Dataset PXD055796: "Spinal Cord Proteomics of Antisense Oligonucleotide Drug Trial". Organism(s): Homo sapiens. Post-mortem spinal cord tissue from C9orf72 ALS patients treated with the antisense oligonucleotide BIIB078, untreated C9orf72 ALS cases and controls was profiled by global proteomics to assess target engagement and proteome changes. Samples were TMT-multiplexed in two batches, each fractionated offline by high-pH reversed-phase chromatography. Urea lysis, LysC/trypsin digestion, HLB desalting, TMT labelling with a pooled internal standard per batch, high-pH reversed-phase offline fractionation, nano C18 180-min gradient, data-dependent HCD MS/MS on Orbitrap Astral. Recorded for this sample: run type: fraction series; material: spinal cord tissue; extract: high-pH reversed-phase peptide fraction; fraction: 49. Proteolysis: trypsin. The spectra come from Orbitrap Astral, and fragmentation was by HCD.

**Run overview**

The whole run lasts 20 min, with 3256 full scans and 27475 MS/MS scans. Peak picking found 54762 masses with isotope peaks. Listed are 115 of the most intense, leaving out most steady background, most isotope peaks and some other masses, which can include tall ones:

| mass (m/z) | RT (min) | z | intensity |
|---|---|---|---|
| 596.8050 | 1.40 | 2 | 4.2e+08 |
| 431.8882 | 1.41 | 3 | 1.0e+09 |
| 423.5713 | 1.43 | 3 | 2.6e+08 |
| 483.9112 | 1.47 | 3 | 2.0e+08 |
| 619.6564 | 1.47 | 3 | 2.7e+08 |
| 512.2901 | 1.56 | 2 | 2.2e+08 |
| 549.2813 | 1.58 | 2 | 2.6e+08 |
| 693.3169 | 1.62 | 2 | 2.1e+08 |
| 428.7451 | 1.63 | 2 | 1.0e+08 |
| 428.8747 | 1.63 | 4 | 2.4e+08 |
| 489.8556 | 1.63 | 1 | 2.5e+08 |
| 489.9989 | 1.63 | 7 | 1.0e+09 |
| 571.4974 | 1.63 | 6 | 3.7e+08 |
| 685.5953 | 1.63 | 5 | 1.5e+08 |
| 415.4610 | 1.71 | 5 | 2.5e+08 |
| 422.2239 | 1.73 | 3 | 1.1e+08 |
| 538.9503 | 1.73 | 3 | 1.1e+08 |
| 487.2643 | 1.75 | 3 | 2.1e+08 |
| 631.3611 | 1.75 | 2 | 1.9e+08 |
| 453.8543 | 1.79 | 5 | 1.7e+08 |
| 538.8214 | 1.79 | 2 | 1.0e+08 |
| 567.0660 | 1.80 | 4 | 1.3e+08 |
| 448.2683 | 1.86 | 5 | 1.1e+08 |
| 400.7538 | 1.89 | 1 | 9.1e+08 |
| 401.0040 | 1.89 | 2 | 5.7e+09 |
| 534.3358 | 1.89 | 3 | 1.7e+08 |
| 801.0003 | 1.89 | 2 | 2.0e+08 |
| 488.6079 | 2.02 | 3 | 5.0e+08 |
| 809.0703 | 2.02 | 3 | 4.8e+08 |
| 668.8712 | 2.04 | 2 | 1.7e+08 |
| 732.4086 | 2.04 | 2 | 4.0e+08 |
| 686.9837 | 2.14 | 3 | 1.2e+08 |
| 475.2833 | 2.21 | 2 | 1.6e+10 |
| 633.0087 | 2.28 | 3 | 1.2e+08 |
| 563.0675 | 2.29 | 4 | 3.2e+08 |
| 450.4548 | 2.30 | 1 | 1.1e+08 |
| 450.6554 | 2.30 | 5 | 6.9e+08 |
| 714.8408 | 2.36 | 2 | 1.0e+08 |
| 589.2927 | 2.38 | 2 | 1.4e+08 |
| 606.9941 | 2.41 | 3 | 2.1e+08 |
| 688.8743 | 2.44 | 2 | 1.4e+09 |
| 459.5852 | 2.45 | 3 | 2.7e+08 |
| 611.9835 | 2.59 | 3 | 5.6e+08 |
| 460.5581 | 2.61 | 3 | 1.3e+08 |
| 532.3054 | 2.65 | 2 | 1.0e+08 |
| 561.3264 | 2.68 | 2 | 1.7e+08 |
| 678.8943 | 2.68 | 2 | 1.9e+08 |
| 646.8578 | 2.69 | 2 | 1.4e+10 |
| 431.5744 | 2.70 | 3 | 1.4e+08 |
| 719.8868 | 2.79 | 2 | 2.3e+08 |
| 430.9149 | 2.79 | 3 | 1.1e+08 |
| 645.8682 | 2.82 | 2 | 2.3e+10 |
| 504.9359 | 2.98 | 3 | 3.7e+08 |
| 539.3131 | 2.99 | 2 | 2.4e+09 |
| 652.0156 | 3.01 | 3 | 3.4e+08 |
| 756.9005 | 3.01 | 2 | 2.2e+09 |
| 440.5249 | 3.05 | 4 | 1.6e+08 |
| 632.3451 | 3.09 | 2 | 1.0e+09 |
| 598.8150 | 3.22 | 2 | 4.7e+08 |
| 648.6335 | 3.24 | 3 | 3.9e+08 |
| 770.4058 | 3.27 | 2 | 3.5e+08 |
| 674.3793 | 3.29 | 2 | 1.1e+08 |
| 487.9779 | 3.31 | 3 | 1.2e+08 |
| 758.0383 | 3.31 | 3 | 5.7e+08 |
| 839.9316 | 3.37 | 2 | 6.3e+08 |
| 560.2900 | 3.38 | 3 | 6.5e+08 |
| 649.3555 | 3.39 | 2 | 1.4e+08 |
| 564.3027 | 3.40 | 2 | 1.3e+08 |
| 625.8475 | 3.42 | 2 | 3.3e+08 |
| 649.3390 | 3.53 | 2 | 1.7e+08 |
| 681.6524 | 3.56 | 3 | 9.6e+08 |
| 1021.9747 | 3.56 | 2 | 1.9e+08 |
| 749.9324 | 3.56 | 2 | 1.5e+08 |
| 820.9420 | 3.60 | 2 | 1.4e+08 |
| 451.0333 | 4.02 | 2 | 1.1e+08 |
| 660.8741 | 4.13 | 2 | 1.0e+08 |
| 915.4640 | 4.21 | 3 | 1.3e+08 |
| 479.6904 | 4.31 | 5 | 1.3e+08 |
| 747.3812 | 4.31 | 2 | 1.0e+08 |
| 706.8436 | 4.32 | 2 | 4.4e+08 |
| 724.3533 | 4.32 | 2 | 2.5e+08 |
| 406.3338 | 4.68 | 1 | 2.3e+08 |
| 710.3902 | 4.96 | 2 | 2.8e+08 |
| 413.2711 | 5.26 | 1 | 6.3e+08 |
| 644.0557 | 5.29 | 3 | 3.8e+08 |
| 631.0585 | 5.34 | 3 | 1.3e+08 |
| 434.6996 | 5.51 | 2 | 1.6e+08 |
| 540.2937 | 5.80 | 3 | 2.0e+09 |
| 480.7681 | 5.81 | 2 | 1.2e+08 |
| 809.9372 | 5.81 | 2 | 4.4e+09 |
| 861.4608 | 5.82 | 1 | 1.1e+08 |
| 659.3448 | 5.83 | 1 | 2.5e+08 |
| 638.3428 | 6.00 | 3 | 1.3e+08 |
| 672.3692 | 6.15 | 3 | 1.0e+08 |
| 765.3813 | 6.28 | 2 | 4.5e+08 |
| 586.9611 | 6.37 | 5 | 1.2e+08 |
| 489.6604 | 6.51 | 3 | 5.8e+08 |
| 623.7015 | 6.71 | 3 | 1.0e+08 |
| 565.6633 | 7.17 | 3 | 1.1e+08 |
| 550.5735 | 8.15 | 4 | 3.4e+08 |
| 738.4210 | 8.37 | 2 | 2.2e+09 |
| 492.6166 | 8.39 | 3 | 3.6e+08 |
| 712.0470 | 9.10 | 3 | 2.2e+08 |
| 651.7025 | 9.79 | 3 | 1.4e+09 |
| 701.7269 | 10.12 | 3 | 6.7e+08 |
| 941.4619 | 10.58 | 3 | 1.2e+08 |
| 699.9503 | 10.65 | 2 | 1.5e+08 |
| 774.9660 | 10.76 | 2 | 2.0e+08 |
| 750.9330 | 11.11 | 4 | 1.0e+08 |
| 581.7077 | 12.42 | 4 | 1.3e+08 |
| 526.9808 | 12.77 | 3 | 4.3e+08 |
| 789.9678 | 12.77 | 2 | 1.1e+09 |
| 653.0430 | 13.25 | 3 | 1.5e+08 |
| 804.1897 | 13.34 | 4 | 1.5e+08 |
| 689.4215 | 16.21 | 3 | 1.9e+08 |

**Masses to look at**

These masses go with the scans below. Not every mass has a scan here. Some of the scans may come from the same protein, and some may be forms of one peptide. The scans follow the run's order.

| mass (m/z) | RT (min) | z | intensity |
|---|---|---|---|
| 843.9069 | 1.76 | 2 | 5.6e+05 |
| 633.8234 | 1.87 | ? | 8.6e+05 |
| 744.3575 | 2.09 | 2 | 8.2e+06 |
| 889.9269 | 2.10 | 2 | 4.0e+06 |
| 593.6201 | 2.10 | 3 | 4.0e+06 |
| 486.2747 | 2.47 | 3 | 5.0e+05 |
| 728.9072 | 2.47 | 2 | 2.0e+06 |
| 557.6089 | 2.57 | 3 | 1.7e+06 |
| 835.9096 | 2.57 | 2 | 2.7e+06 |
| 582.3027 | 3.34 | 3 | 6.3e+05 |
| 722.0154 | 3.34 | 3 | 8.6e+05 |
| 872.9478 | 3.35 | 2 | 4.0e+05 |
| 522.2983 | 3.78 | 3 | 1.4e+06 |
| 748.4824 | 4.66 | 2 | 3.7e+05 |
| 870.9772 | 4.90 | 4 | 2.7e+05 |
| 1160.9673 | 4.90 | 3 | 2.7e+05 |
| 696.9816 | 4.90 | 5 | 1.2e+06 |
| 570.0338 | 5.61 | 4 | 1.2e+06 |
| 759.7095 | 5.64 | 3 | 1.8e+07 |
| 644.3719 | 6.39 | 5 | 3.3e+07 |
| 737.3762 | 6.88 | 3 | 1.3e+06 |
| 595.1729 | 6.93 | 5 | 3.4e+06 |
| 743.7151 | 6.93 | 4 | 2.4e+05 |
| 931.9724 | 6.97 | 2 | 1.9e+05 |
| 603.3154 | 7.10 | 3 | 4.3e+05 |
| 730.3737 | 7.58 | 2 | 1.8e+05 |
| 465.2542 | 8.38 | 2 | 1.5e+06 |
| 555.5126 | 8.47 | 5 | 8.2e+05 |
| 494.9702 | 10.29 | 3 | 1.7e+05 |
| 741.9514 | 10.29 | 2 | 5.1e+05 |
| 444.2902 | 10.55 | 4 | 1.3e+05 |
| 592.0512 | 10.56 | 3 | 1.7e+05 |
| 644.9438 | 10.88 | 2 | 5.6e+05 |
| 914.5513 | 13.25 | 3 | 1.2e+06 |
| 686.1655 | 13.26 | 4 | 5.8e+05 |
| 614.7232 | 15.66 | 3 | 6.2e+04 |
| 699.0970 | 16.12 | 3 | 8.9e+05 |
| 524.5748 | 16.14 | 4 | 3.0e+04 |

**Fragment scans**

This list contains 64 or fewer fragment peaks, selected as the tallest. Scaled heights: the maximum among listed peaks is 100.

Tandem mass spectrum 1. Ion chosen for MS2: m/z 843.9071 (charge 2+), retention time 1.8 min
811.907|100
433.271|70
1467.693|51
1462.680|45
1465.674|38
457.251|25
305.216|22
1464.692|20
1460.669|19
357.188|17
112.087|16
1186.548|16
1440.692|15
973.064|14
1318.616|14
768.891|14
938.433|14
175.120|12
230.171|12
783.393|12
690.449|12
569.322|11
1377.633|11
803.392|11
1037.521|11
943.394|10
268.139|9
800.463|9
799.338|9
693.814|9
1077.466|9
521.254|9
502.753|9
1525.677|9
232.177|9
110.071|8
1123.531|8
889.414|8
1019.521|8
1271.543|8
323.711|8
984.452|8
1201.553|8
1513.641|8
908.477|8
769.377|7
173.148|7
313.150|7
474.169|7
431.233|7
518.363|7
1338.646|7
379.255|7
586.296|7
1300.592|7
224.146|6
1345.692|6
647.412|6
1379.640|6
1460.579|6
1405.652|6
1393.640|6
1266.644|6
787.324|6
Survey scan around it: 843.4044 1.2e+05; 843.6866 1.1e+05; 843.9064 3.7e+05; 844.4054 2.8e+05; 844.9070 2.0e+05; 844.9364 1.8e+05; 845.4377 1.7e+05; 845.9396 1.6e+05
Peak labels:
m/z 175.120: y1+
m/z 521.254: y4+
m/z 433.271: b1+
m/z 647.412: b3+
m/z 908.477: b5+
m/z 1037.521: b6+
m/z 357.188: y3-NH3+
m/z 457.251: y4-CH4SO+
m/z 586.296: y5-CH4SO+
m/z 1077.466: y9-CH4SO+
m/z 1019.521: b6-H2O+
m/z 518.363: a2+
m/z 811.907: p-CH4SO++
m/z 112.087: R-NH3 immonium
m/z 305.216: whole tag
Peptide candidates:
#1 (tmtpro)-QLTC(cam)TEEM(ox)AQR (0.99)

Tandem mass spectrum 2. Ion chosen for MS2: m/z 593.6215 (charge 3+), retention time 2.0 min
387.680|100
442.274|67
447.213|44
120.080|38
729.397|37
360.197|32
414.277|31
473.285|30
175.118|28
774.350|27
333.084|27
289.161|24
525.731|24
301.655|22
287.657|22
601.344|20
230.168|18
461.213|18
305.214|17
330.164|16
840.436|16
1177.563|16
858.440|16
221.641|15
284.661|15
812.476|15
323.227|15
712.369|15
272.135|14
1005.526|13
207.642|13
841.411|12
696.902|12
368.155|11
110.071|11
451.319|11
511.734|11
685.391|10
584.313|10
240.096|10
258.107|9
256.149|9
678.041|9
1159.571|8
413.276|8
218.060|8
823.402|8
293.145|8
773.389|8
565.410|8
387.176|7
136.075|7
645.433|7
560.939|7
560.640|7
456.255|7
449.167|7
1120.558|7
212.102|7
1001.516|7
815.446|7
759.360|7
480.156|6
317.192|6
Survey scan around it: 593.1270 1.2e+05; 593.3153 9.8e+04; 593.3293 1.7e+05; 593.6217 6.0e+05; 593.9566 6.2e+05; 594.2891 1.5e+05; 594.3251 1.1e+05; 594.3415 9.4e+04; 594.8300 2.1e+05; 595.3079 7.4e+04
Peak labels:
m/z 175.118: y1+
m/z 289.161: y2+
m/z 360.197: y3+
m/z 473.285: y4+
m/z 601.344: y5+
m/z 729.397: y6+
m/z 858.440: y7+
m/z 1005.526: y8+
m/z 1120.558: y9+
m/z 1177.563: y10+
m/z 442.274: b1+
m/z 221.641: b1++
m/z 301.655: b2++
m/z 330.164: b3++
m/z 774.350: b4+
m/z 387.680: b4++
m/z 461.213: b5++
m/z 525.731: b6++
m/z 272.135: y2-NH3+
m/z 456.255: y4-NH3+
m/z 584.313: y5-NH3+
m/z 712.369: y6-NH3+
m/z 840.436: y7-H2O+
m/z 841.411: y7-NH3+
m/z 414.277: a1+
m/z 218.060: C(cam)G internal
m/z 240.096: EQ-H2O internal
m/z 258.107: EQ internal
m/z 333.084: C(cam)GD internal
m/z 449.167: GDFE internal
m/z 480.156: C(cam)GDF internal
m/z 110.071: H immonium
m/z 120.080: F immonium
m/z 305.214: whole tag
Peptide candidates:
#1 (tmtpro)-HC(cam)GDFEQQLANR (0.99)

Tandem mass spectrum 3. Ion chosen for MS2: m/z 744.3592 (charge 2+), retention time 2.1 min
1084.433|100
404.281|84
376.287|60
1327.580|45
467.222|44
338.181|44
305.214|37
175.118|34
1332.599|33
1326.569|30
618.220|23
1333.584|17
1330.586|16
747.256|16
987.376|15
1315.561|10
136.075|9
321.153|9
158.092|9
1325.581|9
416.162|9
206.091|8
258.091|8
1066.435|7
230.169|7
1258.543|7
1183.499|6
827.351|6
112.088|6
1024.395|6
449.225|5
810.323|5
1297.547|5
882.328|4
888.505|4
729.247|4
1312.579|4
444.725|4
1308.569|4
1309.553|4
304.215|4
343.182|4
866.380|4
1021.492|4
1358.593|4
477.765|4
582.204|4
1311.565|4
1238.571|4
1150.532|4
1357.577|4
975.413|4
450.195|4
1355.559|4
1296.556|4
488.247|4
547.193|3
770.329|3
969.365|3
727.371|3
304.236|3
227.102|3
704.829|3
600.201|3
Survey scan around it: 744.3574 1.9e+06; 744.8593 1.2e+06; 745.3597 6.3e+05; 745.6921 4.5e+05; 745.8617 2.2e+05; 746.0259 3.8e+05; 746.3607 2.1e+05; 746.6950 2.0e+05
Peak labels:
m/z 175.118: y1+
m/z 338.181: y2+
m/z 467.222: y3+
m/z 770.329: y6+
m/z 827.351: y7+
m/z 987.376: y8+
m/z 1084.433: y9+
m/z 404.281: b1+
m/z 1021.492: b7+
m/z 1150.532: b8+
m/z 158.092: y1-NH3+
m/z 321.153: y2-NH3+
m/z 450.195: y3-NH3+
m/z 810.323: y7-NH3+
m/z 969.365: y8-H2O+
m/z 376.287: a1+
m/z 258.091: PC(cam) internal
m/z 618.220: PC(cam)GTSD internal
m/z 136.075: Y immonium
m/z 305.214: whole tag
Peptide candidates:
#1 (tmtpro)-VPC(cam)GTSDEYR (0.99)

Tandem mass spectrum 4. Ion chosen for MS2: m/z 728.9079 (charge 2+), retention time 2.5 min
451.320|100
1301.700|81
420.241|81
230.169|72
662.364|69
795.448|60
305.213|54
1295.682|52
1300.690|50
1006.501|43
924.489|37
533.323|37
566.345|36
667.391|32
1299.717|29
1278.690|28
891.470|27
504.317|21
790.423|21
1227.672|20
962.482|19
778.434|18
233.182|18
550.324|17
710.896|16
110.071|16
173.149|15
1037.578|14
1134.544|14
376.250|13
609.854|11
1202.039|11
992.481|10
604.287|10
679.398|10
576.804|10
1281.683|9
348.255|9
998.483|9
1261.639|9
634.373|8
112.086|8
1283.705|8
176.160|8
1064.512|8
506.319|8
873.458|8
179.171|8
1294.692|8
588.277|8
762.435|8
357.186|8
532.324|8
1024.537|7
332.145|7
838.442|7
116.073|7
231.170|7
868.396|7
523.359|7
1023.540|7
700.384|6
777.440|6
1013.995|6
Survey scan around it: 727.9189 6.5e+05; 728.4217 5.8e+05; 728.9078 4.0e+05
Peak labels:
m/z 451.320: y1+
m/z 566.345: y2+
m/z 667.391: y3+
m/z 795.448: y4+
m/z 924.489: y5+
m/z 1037.578: y6+
m/z 420.241: b1+
m/z 533.323: b2+
m/z 662.364: b3+
m/z 790.423: b4+
m/z 891.470: b5+
m/z 1006.501: b6+
m/z 777.440: y4-H2O+
m/z 778.434: y4-NH3+
m/z 873.458: b5-H2O+
m/z 634.373: a3+
m/z 305.213: whole tag
Peptide candidates:
#1 (tmtpro)-DLEQTDK(tmtpro) (0.99)

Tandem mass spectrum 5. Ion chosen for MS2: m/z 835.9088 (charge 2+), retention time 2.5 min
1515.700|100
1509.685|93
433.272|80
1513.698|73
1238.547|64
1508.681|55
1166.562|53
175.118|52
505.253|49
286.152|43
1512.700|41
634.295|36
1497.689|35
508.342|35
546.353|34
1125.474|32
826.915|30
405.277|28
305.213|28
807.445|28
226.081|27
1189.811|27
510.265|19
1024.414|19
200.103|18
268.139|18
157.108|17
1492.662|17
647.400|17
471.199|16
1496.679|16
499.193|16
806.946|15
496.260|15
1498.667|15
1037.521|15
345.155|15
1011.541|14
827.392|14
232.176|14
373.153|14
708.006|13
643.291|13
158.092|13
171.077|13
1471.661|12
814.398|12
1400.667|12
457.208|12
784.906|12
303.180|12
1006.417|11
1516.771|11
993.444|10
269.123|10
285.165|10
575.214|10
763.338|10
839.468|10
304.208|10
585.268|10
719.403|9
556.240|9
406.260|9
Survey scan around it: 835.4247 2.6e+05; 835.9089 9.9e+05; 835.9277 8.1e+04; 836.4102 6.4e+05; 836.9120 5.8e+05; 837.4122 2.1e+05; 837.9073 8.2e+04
Relative to scan 1, the neutral mass is about 16.00 Da lighter. The peaks in common include that scan's b1+, b3+, b6+ and y1+. Moved by the same mass: scan 1's y4+ to 505.253.
Peak labels:
m/z 175.118: y1+
m/z 303.180: y2+
m/z 505.253: y4+
m/z 634.295: y5+
m/z 763.338: y6+
m/z 1024.414: y8+
m/z 1125.474: y9+
m/z 1238.547: y10+
m/z 433.272: b1+
m/z 546.353: b2+
m/z 647.400: b3+
m/z 1037.521: b6+
m/z 1166.562: b7+
m/z 157.108: y1-H2O+
m/z 158.092: y1-NH3+
m/z 285.165: y2-H2O+
m/z 286.152: y2-NH3+
m/z 405.277: a1+
m/z 827.392: p-NH3++
m/z 200.103: AQ internal
m/z 305.213: whole tag
Peptide candidates:
#1 (tmtpro)-QLTC(cam)TEEMAQR (0.99)

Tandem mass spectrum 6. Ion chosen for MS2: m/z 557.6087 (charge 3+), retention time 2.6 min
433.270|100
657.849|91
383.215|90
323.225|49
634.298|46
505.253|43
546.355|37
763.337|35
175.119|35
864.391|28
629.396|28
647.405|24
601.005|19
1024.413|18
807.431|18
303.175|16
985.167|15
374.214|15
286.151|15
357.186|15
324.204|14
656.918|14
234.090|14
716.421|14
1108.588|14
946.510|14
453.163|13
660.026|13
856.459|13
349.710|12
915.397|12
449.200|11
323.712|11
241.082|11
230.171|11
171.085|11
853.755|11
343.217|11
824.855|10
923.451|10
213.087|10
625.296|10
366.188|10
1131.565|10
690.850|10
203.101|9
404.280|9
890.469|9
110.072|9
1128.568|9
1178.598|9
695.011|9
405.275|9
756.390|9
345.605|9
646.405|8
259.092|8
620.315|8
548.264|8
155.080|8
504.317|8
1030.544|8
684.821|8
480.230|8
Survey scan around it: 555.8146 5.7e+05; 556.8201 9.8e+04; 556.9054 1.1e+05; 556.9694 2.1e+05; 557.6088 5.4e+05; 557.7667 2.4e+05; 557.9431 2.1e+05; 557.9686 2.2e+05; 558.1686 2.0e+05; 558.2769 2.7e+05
The same neutral mass as scan 5, at another charge and at about the same time. Recurring here: scan 5's b2+, b3+, y1+, y2+, y4+, y5+, y6+ and y8+.
Peak labels:
m/z 175.119: y1+
m/z 303.175: y2+
m/z 374.214: y3+
m/z 505.253: y4+
m/z 634.298: y5+
m/z 763.337: y6+
m/z 864.391: y7+
m/z 1024.413: y8+
m/z 433.270: b1+
m/z 546.355: b2+
m/z 647.405: b3+
m/z 807.431: b4+
m/z 286.151: y2-NH3+
m/z 357.186: y3-NH3+
m/z 629.396: b3-H2O+
m/z 890.469: b5-H2O+
m/z 405.275: a1+
m/z 241.082: EE-H2O internal
m/z 259.092: EE internal
Peptide candidates:
#1 (tmtpro)-QLTC(cam)TEEMAQR (0.99)

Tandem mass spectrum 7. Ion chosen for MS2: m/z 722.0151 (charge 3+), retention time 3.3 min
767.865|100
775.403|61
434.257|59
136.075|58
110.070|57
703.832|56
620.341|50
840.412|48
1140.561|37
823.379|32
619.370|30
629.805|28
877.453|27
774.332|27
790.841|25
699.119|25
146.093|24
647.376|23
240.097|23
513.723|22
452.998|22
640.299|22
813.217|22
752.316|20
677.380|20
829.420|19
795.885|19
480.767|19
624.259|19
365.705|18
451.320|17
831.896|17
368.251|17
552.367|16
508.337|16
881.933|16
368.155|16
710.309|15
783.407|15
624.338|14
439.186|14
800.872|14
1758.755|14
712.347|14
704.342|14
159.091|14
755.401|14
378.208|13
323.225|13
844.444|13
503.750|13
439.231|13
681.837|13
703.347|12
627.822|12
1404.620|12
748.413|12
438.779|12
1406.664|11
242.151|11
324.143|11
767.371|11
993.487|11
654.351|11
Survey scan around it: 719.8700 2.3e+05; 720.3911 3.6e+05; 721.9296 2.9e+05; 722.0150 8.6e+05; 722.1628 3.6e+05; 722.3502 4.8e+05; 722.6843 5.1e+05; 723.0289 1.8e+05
Peak labels:
m/z 434.257: b1+
m/z 620.341: b2+
m/z 783.407: b3+
m/z 1140.561: b6+
m/z 1406.664: b8+
m/z 703.832: b8++
m/z 767.865: b9++
m/z 831.896: b10++
m/z 823.379: b10-NH3++
m/z 755.401: a3+
m/z 368.155: THE internal
m/z 110.070: H immonium
m/z 136.075: Y immonium
m/z 159.091: W immonium
Peptide candidates:
#1 (tmtpro)-EWYQQTHEQQQQLN (0.98)

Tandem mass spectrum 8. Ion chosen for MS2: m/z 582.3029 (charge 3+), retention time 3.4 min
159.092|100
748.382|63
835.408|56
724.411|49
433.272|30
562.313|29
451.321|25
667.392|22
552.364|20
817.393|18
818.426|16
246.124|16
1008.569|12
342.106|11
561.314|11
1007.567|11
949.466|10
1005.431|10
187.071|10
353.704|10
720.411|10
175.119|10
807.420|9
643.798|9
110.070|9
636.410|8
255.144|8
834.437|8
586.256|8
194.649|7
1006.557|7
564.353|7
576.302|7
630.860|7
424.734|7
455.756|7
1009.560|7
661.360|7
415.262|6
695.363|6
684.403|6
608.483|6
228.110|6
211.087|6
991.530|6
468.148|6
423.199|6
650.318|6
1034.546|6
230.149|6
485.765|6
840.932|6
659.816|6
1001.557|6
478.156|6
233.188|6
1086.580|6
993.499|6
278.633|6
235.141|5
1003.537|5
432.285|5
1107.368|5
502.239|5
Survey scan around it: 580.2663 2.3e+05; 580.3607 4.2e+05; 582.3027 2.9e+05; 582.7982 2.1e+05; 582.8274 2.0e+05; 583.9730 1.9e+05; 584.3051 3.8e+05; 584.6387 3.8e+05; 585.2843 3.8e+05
Peak labels:
m/z 451.321: y1+
m/z 552.364: y2+
m/z 667.392: y3+
m/z 724.411: y4+
m/z 455.756: y5++
m/z 433.272: b1+
m/z 562.313: b2+
m/z 748.382: b4+
m/z 835.408: b5+
m/z 353.704: y4-H2O++
m/z 817.393: b5-H2O+
m/z 576.302: p-H2O+++
m/z 187.071: AD internal
m/z 159.092: W immonium
Peptide candidates:
#1 (tmtpro)-QEADSWGDTK(tmtpro) (0.99)

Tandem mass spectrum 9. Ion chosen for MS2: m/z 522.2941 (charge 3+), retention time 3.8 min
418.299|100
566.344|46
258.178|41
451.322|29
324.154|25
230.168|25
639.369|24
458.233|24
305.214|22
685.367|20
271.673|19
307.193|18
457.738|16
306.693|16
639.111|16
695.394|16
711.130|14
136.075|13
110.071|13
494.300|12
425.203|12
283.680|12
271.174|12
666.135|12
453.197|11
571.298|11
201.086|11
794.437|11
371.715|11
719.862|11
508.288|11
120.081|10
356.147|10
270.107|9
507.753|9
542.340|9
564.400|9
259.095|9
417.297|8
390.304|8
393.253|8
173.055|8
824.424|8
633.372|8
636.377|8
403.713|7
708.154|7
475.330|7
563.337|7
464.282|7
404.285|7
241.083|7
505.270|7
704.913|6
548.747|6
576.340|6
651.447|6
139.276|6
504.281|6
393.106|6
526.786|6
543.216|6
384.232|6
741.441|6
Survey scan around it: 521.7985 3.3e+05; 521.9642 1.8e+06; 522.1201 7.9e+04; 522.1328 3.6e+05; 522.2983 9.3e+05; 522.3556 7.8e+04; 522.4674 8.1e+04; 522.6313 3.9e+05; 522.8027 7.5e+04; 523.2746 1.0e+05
Peak labels:
m/z 451.322: y1+
m/z 566.344: y2+
m/z 283.680: y2++
m/z 695.394: y3+
m/z 824.424: y4+
m/z 418.299: b1+
m/z 741.441: b4+
m/z 403.713: y4-H2O++
m/z 390.304: a1+
m/z 324.154: PPE internal
m/z 356.147: PEE internal
m/z 453.197: PPEE internal
m/z 305.214: whole tag
Peptide candidates:
#1 (tmtpro)-LPPEEEDK(tmtpro) (0.98)

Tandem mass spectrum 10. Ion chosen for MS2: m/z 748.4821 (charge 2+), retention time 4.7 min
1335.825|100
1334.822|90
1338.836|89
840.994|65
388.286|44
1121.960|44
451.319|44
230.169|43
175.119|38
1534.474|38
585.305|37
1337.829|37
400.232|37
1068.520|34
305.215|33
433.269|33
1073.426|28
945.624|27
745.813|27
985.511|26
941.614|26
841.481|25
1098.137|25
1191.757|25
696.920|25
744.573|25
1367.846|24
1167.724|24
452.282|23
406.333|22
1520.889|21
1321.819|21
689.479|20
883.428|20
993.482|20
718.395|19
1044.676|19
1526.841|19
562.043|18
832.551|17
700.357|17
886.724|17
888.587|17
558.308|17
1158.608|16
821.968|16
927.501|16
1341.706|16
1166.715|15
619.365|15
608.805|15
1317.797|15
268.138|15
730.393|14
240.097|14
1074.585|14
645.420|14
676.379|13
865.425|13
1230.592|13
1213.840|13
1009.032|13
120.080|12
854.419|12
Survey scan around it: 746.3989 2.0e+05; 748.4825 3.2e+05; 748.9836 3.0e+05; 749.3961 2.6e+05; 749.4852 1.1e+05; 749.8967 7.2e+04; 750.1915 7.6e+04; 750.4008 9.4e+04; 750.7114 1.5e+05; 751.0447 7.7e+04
Peak labels:
m/z 175.119: y1+
m/z 400.232: y3+
m/z 945.624: y5+
m/z 1044.676: y6+
m/z 452.282: b1+
m/z 120.080: F immonium
m/z 305.215: whole tag
Peptide candidates:
#1 (tmtpro)-FVLK(tmtpro)PQR (0.60)

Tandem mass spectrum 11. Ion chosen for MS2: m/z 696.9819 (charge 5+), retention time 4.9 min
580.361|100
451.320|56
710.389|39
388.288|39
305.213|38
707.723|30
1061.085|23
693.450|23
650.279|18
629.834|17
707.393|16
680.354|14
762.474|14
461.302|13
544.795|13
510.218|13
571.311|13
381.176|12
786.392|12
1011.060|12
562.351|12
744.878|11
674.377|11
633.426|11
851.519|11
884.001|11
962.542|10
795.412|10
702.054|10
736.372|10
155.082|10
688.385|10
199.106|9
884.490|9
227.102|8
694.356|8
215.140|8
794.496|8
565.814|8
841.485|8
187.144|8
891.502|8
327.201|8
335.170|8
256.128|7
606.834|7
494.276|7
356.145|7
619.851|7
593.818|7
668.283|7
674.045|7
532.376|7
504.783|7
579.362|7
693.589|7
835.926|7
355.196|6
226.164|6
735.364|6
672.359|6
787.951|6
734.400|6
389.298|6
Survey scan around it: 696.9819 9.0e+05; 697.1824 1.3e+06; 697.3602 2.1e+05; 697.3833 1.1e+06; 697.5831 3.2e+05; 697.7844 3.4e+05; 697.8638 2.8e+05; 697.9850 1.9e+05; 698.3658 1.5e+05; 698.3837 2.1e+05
Peak labels:
m/z 451.320: y1+
m/z 226.164: y1++
m/z 580.361: y2+
m/z 693.450: y3+
m/z 794.496: y4+
m/z 851.519: y5+
m/z 199.106: b2+
m/z 256.128: b3+
m/z 355.196: b4+
m/z 544.795: b8++
m/z 680.354: b11++
m/z 744.878: b12++
m/z 795.412: b13++
m/z 1061.085: b15++
m/z 707.723: b15+++
m/z 562.351: y2-H2O+
m/z 962.542: y6-H2O+
m/z 672.359: y10-NH3++
m/z 571.311: b9-H2O++
m/z 606.834: b10-H2O++
m/z 736.372: b12-NH3++
m/z 786.392: b13-H2O++
m/z 835.926: b14-H2O++
m/z 327.201: a4+
m/z 693.589: p-NH3^5
m/z 155.082: PG internal
m/z 187.144: TL-CO internal
m/z 215.140: TL internal
m/z 227.102: PE internal
m/z 356.145: PEE internal
m/z 381.176: PGPE internal
m/z 510.218: PGPEE internal
m/z 532.376: VK(tmtpro) internal
m/z 633.426: TVK(tmtpro) internal
m/z 734.400: GK(tmtpro)ED internal
m/z 305.213: whole tag
Peptide candidates:
#1 TPGVGK(tmtpro)EDAAEETVK(tmtpro)PGPEEGTLEK(tmtpro) (0.99)

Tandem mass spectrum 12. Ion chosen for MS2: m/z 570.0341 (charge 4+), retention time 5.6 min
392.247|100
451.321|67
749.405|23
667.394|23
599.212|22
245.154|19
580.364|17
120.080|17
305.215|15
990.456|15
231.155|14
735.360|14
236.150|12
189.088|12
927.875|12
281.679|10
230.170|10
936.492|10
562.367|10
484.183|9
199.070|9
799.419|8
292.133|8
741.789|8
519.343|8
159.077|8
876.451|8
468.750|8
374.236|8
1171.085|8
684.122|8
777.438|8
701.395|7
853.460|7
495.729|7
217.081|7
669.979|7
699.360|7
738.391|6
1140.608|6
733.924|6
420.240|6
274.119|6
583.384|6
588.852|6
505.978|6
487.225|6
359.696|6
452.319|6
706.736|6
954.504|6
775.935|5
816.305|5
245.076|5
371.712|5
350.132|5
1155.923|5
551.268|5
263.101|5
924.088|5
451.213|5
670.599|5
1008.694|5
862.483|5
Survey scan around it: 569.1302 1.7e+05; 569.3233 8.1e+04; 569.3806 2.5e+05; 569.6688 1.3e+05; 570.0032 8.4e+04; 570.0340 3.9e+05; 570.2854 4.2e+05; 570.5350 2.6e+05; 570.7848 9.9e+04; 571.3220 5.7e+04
Peak labels:
m/z 451.321: y1+
m/z 580.364: y2+
m/z 667.394: y3+
m/z 853.460: y5+
m/z 954.504: y6+
m/z 1140.608: y8+
m/z 392.247: b1+
m/z 990.456: b6+
m/z 281.679: y2-H2O++
m/z 936.492: y6-H2O+
m/z 468.750: y6-H2O++
m/z 159.077: TG internal
m/z 189.088: ES-CO internal
m/z 199.070: ES-H2O internal
m/z 217.081: ES internal
m/z 245.076: ED internal
m/z 263.101: DF internal
m/z 484.183: PPC(cam)E internal
m/z 599.212: PPC(cam)ED internal
m/z 120.080: F immonium
m/z 305.215: whole tag
Peptide candidates:
#1 (tmtpro)-SPPC(cam)EDFSVTGESEK(tmtpro) (0.99)

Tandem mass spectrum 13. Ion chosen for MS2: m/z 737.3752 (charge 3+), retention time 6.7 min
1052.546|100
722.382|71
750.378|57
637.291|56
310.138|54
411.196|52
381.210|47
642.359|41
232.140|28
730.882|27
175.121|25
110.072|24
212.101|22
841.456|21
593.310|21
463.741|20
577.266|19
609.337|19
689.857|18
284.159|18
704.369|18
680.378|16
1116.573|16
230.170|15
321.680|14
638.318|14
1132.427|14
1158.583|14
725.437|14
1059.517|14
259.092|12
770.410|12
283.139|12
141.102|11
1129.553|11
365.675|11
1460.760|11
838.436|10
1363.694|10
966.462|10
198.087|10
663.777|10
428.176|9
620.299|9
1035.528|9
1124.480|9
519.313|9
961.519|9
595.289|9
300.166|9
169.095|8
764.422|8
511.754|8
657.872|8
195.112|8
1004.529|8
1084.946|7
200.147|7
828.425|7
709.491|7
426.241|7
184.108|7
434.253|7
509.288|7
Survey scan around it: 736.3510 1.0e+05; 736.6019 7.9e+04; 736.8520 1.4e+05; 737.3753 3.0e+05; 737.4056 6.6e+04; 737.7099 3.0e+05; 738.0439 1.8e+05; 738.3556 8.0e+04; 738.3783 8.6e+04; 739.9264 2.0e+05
Peak labels:
m/z 175.121: y1+
m/z 232.140: y2+
m/z 642.359: y6+
m/z 321.680: y6++
m/z 770.410: y7+
m/z 841.456: y8+
m/z 1052.546: y10+
m/z 1363.694: y13+
m/z 1460.760: y14+
m/z 730.882: y14++
m/z 637.291: b3+
m/z 750.378: b4+
m/z 1059.517: b7+
m/z 1158.583: b8+
m/z 1035.528: y10-NH3+
m/z 722.382: a4+
m/z 283.139: PNA internal
m/z 310.138: PPD internal
m/z 411.196: PNAQ internal
Peptide candidates:
#1 (tmtpro)-DC(cam)GLPPDVPNAQPALEGR (0.99)

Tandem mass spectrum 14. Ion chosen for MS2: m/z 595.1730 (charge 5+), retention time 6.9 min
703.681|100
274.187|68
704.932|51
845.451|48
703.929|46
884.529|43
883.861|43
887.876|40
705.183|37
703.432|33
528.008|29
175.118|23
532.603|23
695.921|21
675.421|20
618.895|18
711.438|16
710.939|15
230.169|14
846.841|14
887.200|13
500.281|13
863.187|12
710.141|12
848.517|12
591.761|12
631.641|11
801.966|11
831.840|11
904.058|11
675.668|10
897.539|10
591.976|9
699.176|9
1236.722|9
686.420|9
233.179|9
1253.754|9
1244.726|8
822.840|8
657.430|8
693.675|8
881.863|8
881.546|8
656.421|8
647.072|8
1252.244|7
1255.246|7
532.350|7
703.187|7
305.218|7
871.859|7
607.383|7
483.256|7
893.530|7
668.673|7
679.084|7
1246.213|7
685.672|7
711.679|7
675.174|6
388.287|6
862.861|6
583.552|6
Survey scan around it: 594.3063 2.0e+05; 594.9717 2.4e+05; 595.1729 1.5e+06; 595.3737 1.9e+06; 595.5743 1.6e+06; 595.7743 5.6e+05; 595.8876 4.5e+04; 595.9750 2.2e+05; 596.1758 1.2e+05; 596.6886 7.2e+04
Peak labels:
m/z 175.118: y1+
m/z 274.187: y2+
m/z 500.281: y4+
m/z 845.451: y7+
m/z 695.921: y9++
m/z 801.966: y11++
m/z 679.084: y12+++
m/z 528.008: b6+++
m/z 483.256: y4-NH3+
m/z 591.761: p-NH3^5
Peptide candidates:
#1 (tmtpro)-K(tmtpro)ISK(tmtpro)PDLK(tmtpro)PFTPEVR (0.99)

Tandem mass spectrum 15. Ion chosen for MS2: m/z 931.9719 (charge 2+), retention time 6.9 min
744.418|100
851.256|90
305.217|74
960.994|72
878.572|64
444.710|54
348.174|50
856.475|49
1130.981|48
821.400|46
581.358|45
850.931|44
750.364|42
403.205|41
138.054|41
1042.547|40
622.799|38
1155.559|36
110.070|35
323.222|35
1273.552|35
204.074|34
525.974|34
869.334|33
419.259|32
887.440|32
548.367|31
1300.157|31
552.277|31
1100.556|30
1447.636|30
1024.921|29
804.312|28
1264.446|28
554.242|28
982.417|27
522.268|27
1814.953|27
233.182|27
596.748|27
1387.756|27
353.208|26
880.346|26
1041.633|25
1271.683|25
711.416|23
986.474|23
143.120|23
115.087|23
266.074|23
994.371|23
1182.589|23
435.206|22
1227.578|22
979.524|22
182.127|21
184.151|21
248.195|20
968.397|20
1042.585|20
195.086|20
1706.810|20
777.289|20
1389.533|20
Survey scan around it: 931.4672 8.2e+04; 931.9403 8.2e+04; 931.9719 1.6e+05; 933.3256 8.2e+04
Peak labels:
m/z 856.475: y4+
m/z 1042.547: y5+
m/z 419.259: b1+
m/z 750.364: b4+
m/z 821.400: b5+
m/z 305.217: whole tag
Peptide candidates:
#1 (tmtpro)-NESDAWFEEK(tmtpro) (0.60)

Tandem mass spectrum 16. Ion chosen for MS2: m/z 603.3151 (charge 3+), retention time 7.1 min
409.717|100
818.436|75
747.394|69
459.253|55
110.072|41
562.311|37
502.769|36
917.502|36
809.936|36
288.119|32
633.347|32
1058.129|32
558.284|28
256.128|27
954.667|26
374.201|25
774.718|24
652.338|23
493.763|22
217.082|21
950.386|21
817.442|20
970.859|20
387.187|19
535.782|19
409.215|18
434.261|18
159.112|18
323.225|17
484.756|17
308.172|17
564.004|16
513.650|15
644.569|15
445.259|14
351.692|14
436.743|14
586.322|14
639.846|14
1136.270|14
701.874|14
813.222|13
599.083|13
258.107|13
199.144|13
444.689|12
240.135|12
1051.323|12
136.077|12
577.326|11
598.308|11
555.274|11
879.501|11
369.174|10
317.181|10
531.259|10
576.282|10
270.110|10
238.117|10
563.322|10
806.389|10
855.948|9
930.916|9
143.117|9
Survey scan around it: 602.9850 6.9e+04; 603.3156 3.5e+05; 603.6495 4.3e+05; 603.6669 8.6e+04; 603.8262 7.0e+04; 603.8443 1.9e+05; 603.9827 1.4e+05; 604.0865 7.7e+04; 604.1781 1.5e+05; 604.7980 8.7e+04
Peak labels:
m/z 434.261: b1+
m/z 562.311: b2+
m/z 633.347: b3+
m/z 747.394: b4+
m/z 818.436: b5+
m/z 917.502: b6+
m/z 586.322: y6-H2O+
m/z 270.110: SEA-H2O internal
m/z 288.119: SEA internal
m/z 387.187: AVSE internal
Peptide candidates:
#1 (tmtpro)-EQANAVSEAVVSSVN (0.90)

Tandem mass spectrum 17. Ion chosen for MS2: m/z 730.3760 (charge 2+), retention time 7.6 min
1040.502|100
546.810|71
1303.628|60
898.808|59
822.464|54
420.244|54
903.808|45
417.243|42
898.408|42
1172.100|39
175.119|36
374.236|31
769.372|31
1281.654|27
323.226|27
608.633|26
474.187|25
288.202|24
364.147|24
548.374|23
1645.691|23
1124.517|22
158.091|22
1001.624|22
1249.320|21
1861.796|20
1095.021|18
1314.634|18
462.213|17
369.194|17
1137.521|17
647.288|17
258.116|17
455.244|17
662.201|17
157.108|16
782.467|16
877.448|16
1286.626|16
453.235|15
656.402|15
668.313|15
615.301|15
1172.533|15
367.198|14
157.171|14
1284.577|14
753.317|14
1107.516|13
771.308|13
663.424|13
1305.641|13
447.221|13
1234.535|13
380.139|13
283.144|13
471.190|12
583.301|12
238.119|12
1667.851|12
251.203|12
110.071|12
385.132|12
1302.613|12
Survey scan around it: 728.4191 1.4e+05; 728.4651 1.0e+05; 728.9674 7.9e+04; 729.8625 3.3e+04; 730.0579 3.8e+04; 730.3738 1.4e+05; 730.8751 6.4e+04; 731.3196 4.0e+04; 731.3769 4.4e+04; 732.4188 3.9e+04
Peak labels:
m/z 175.119: y1+
m/z 288.202: y2+
m/z 417.243: y3+
m/z 877.448: y7+
m/z 1040.502: y8+
m/z 420.244: b1+
m/z 583.301: b2+
m/z 1172.533: b7+
m/z 157.108: y1-H2O+
m/z 158.091: y1-NH3+
Peptide candidates:
#1 (tmtpro)-N(deam)YITMDELR (0.95)

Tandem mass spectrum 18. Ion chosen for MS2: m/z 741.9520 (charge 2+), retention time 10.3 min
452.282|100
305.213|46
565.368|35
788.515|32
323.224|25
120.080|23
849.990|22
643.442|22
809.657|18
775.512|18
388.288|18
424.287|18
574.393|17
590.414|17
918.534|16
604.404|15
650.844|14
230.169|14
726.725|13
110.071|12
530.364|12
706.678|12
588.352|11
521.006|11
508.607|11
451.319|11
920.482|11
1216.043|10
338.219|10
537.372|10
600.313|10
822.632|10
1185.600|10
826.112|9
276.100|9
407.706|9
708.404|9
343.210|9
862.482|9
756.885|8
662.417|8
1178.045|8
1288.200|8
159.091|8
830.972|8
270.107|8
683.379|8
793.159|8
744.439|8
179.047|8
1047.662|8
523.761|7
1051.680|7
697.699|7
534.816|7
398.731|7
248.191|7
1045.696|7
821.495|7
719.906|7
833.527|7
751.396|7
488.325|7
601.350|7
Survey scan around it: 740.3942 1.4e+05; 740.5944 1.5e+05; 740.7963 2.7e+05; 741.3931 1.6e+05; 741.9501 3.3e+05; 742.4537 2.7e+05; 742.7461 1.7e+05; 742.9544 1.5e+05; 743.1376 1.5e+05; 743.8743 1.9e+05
Peak labels:
m/z 179.047: y1+
m/z 276.100: y2+
m/z 708.404: y3+
m/z 821.495: y4+
m/z 918.534: y5+
m/z 452.282: b1+
m/z 565.368: b2+
m/z 662.417: b3+
m/z 775.512: b4+
m/z 604.404: b5++
m/z 424.287: a1+
m/z 537.372: a2+
m/z 643.442: PLK(tmtpro) internal
m/z 120.080: F immonium
m/z 305.213: whole tag
Peptide candidates:
#1 (tmtpro)-FIPLK(tmtpro)PC(cam) (0.98)

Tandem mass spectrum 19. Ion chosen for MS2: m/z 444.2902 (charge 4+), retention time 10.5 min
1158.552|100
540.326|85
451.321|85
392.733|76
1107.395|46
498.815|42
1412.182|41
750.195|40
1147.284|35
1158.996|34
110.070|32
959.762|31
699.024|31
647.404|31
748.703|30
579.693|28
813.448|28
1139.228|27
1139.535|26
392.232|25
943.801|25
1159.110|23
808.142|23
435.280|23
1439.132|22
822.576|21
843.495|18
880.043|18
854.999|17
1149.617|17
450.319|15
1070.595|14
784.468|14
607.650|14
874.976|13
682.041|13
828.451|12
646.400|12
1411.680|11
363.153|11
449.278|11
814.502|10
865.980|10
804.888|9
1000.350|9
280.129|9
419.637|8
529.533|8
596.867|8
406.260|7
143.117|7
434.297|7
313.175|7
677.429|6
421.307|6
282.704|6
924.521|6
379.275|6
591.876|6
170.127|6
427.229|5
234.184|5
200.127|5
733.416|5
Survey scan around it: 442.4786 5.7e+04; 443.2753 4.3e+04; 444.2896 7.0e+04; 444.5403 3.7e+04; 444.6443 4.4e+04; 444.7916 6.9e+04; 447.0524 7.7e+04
Peak labels:
m/z 451.321: y1+
m/z 282.704: y2++
m/z 406.260: b1+
m/z 647.404: b3+
m/z 784.468: b4+
m/z 392.733: b4++
m/z 449.278: b5++
m/z 498.815: b6++
m/z 434.297: y1-NH3+
m/z 540.326: b7-H2O++
m/z 596.867: b8-H2O++
m/z 110.070: H immonium
Peptide candidates:
#1 (tmtpro)-TLQHIVTLLK(tmtpro) (0.99)

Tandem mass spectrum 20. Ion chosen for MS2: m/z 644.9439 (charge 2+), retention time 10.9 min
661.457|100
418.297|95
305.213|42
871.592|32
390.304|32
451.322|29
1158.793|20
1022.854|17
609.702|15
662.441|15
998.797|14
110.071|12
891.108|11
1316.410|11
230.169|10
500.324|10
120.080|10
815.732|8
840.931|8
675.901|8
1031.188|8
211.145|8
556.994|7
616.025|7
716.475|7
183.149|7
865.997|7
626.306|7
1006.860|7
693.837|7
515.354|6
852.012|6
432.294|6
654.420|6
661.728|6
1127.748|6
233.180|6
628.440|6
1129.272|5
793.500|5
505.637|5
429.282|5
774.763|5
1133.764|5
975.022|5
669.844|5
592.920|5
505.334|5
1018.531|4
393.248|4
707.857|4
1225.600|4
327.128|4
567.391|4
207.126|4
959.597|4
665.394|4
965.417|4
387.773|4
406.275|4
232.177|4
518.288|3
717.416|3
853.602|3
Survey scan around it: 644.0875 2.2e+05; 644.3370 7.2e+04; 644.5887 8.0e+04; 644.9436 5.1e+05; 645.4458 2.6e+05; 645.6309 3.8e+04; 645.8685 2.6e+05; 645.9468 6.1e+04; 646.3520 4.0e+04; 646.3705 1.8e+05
Peak labels: nothing assigned
Peptide candidates: no reliable match

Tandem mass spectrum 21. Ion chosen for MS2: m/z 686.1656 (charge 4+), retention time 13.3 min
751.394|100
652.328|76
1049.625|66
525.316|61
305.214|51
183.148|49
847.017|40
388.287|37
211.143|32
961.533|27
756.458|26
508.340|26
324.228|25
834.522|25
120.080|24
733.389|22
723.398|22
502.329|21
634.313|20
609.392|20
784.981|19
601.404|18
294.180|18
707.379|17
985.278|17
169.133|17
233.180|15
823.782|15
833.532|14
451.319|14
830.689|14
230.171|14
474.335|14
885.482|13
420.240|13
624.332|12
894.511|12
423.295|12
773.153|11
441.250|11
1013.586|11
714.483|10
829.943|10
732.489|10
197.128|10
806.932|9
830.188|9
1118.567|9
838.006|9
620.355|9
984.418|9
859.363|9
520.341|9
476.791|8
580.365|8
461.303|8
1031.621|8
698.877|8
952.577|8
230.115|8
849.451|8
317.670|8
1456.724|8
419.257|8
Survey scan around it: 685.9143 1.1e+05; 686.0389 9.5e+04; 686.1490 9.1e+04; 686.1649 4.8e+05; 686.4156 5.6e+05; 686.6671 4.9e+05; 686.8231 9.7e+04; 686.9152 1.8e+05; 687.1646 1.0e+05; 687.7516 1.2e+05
Peak labels:
m/z 451.319: y1+
m/z 508.340: y2+
m/z 609.392: y3+
m/z 756.458: y4+
m/z 952.577: y6+
m/z 476.791: y6++
m/z 1049.625: y7+
m/z 525.316: y7++
m/z 784.981: y9++
m/z 834.522: y10++
m/z 420.240: b1+
m/z 652.328: b3+
m/z 751.394: b4+
m/z 961.533: b6+
m/z 847.017: b10++
m/z 419.257: y5-H2O++
m/z 1031.621: y7-H2O+
m/z 634.313: b3-H2O+
m/z 733.389: b4-H2O+
m/z 838.006: b10-H2O++
m/z 624.332: a3+
m/z 723.398: a4+
m/z 169.133: VP-CO internal
m/z 183.148: PI-CO internal
m/z 197.128: VP internal
m/z 211.143: PI internal
m/z 294.180: PPV internal
m/z 324.228: PIL internal
m/z 423.295: VPIL internal
m/z 441.250: PPVF internal
m/z 502.329: SK(tmtpro)-H2O internal
m/z 520.341: SK(tmtpro) internal
m/z 732.489: LVSK(tmtpro) internal
m/z 120.080: F immonium
m/z 305.214: whole tag
Peptide candidates:
#1 (tmtpro)-DMTVPILVSK(tmtpro)PPVFTGK(tmtpro) (0.99)

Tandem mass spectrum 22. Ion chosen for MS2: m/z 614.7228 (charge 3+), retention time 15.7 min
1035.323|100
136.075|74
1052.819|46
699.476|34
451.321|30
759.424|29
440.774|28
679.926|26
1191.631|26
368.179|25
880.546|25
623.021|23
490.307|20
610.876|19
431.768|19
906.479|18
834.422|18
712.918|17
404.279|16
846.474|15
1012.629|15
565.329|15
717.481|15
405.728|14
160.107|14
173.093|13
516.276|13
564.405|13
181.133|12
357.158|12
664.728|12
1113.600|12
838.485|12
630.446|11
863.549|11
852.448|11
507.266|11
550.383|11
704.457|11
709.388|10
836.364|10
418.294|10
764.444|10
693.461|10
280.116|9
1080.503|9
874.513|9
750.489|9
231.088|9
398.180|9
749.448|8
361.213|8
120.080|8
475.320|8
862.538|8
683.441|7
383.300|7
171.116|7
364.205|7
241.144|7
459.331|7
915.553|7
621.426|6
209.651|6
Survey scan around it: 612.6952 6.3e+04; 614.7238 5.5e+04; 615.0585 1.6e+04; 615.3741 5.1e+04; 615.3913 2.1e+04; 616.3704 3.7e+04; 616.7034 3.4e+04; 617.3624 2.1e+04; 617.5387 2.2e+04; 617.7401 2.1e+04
Peak labels:
m/z 451.321: y1+
m/z 564.405: y2+
m/z 621.426: y3+
m/z 863.549: y5+
m/z 418.294: b1+
m/z 630.446: b3+
m/z 717.481: b4+
m/z 880.546: b5+
m/z 699.476: b4-H2O+
m/z 862.538: b5-H2O+
m/z 136.075: Y immonium
Peptide candidates:
#1 (tmtpro)-LVLSYVLEGLK(tmtpro) (0.99)

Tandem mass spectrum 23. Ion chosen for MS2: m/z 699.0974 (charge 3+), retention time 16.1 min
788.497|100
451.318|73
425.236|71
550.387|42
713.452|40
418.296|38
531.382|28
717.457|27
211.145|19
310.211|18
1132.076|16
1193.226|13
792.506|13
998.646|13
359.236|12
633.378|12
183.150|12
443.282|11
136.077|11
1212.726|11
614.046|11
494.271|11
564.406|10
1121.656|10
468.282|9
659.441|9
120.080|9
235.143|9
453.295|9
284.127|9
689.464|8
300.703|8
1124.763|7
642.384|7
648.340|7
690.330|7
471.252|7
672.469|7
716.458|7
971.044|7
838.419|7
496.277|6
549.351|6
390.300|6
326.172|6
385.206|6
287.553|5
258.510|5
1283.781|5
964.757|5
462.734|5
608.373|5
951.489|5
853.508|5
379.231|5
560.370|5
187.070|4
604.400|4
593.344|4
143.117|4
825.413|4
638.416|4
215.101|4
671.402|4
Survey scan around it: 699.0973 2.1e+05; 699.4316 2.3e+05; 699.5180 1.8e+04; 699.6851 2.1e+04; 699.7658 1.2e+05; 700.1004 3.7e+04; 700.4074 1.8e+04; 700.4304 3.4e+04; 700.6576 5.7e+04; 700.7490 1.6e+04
Peak labels:
m/z 451.318: y1+
m/z 550.387: y2+
m/z 713.452: y3+
m/z 418.296: b1+
m/z 531.382: b2+
m/z 717.457: b3+
m/z 788.497: b4+
m/z 998.646: b6+
m/z 1212.726: b8+
m/z 1283.781: b9+
m/z 390.300: a1+
m/z 689.464: a3+
m/z 183.150: PL-CO internal
m/z 187.070: DA internal
m/z 211.145: PL internal
m/z 215.101: VD internal
m/z 310.211: PLV internal
m/z 385.206: VDAV internal
m/z 425.236: PLVD internal
m/z 496.277: PLVDA internal
m/z 136.077: Y immonium
Peptide candidates:
#1 (tmtpro)-LLWAPLVDAVYVK(tmtpro) (0.99)

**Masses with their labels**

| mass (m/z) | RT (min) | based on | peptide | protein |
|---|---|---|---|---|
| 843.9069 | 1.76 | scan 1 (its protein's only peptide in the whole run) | (tmtpro)-QLTC(cam)TEEM(ox)AQR | NHERF2 (rests on one peptide) |
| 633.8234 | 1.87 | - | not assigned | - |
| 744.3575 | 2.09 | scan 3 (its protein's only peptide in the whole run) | (tmtpro)-VPC(cam)GTSDEYR | AP3B2 (rests on one peptide) |
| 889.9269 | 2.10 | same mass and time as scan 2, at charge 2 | (tmtpro)-HC(cam)GDFEQQLANR | COG7 |
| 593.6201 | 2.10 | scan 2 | (tmtpro)-HC(cam)GDFEQQLANR | COG7 |
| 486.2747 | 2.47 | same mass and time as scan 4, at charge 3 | (tmtpro)-DLEQTDK(tmtpro) | MAP1A |
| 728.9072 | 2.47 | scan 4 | (tmtpro)-DLEQTDK(tmtpro) | MAP1A |
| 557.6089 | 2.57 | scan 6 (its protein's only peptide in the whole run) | (tmtpro)-QLTC(cam)TEEMAQR | NHERF2 (rests on one peptide) |
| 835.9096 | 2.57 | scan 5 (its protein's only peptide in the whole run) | (tmtpro)-QLTC(cam)TEEMAQR | NHERF2 (rests on one peptide) |
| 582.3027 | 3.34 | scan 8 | (tmtpro)-QEADSWGDTK(tmtpro) | MAP1A |
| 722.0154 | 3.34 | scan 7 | (tmtpro)-EWYQQTHEQQQQLN | MAP1A |
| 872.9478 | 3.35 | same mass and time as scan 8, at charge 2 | (tmtpro)-QEADSWGDTK(tmtpro) | MAP1A |
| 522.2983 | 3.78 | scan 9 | (tmtpro)-LPPEEEDK(tmtpro) | MAP1A |
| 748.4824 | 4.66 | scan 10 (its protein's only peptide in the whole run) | (tmtpro)-FVLK(tmtpro)PQR (uncertain) | GSS, if the peptide is right (rests on one peptide) |
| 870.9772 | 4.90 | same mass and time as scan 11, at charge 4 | TPGVGK(tmtpro)EDAAEETVK(tmtpro)PGPEEGTLEK(tmtpro) | MAP1A |
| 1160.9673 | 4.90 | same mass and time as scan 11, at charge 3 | TPGVGK(tmtpro)EDAAEETVK(tmtpro)PGPEEGTLEK(tmtpro) | MAP1A |
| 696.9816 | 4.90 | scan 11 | TPGVGK(tmtpro)EDAAEETVK(tmtpro)PGPEEGTLEK(tmtpro) | MAP1A |
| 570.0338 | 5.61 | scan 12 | (tmtpro)-SPPC(cam)EDFSVTGESEK(tmtpro) | MAP1A |
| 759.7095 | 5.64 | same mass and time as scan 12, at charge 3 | (tmtpro)-SPPC(cam)EDFSVTGESEK(tmtpro) | MAP1A |
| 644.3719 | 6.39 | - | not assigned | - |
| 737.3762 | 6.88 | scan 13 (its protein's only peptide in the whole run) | (tmtpro)-DC(cam)GLPPDVPNAQPALEGR | CD55 (rests on one peptide) |
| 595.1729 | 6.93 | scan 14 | (tmtpro)-K(tmtpro)ISK(tmtpro)PDLK(tmtpro)PFTPEVR | MAP1A |
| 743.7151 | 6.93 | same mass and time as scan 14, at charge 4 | (tmtpro)-K(tmtpro)ISK(tmtpro)PDLK(tmtpro)PFTPEVR | MAP1A |
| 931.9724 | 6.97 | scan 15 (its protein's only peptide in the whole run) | (tmtpro)-NESDAWFEEK(tmtpro) (uncertain) | SNX2, if the peptide is right (rests on one peptide) |
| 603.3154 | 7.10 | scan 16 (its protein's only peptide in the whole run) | (tmtpro)-EQANAVSEAVVSSVN | SNCG (rests on one peptide) |
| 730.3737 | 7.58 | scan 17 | (tmtpro)-N(deam)YITMDELR | ACTN1 |
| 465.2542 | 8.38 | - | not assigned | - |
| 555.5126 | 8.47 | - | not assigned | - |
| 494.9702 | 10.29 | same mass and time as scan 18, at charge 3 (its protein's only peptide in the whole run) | (tmtpro)-FIPLK(tmtpro)PC(cam) | SCAMP5 (rests on one peptide) |
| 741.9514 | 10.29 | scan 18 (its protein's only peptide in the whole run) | (tmtpro)-FIPLK(tmtpro)PC(cam) | SCAMP5 (rests on one peptide) |
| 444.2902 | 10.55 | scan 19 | (tmtpro)-TLQHIVTLLK(tmtpro) | COG7 |
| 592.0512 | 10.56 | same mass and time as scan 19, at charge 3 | (tmtpro)-TLQHIVTLLK(tmtpro) | COG7 |
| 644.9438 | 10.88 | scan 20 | not assigned | - |
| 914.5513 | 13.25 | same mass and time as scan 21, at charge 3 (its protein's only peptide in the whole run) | (tmtpro)-DMTVPILVSK(tmtpro)PPVFTGK(tmtpro) | DBT (rests on one peptide) |
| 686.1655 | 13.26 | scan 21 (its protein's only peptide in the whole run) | (tmtpro)-DMTVPILVSK(tmtpro)PPVFTGK(tmtpro) | DBT (rests on one peptide) |
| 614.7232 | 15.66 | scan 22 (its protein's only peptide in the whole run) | (tmtpro)-LVLSYVLEGLK(tmtpro) | EDRF1 (rests on one peptide) |
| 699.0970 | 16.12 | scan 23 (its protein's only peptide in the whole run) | (tmtpro)-LLWAPLVDAVYVK(tmtpro) | SLC33A1 (rests on one peptide) |
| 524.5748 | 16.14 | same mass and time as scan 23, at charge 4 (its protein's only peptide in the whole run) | (tmtpro)-LLWAPLVDAVYVK(tmtpro) | SLC33A1 (rests on one peptide) |

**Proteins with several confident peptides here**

- Scans 2 and 19: 2 peptides of Conserved oligomeric Golgi complex subunit 7 (COG7, P83436). These scans cover residues 481-492 and 732-741 of its 770 residues.
- Scans 4, 7, 8, 9, 11, 12 and 14: 7 peptides of Microtubule-associated protein 1A (MAP1A, P78559). These scans cover residues 458-472, 909-923, 1025-1034, 1036-1060, 1522-1528, 1780-1787 and 2766-2779 of its 2803 residues.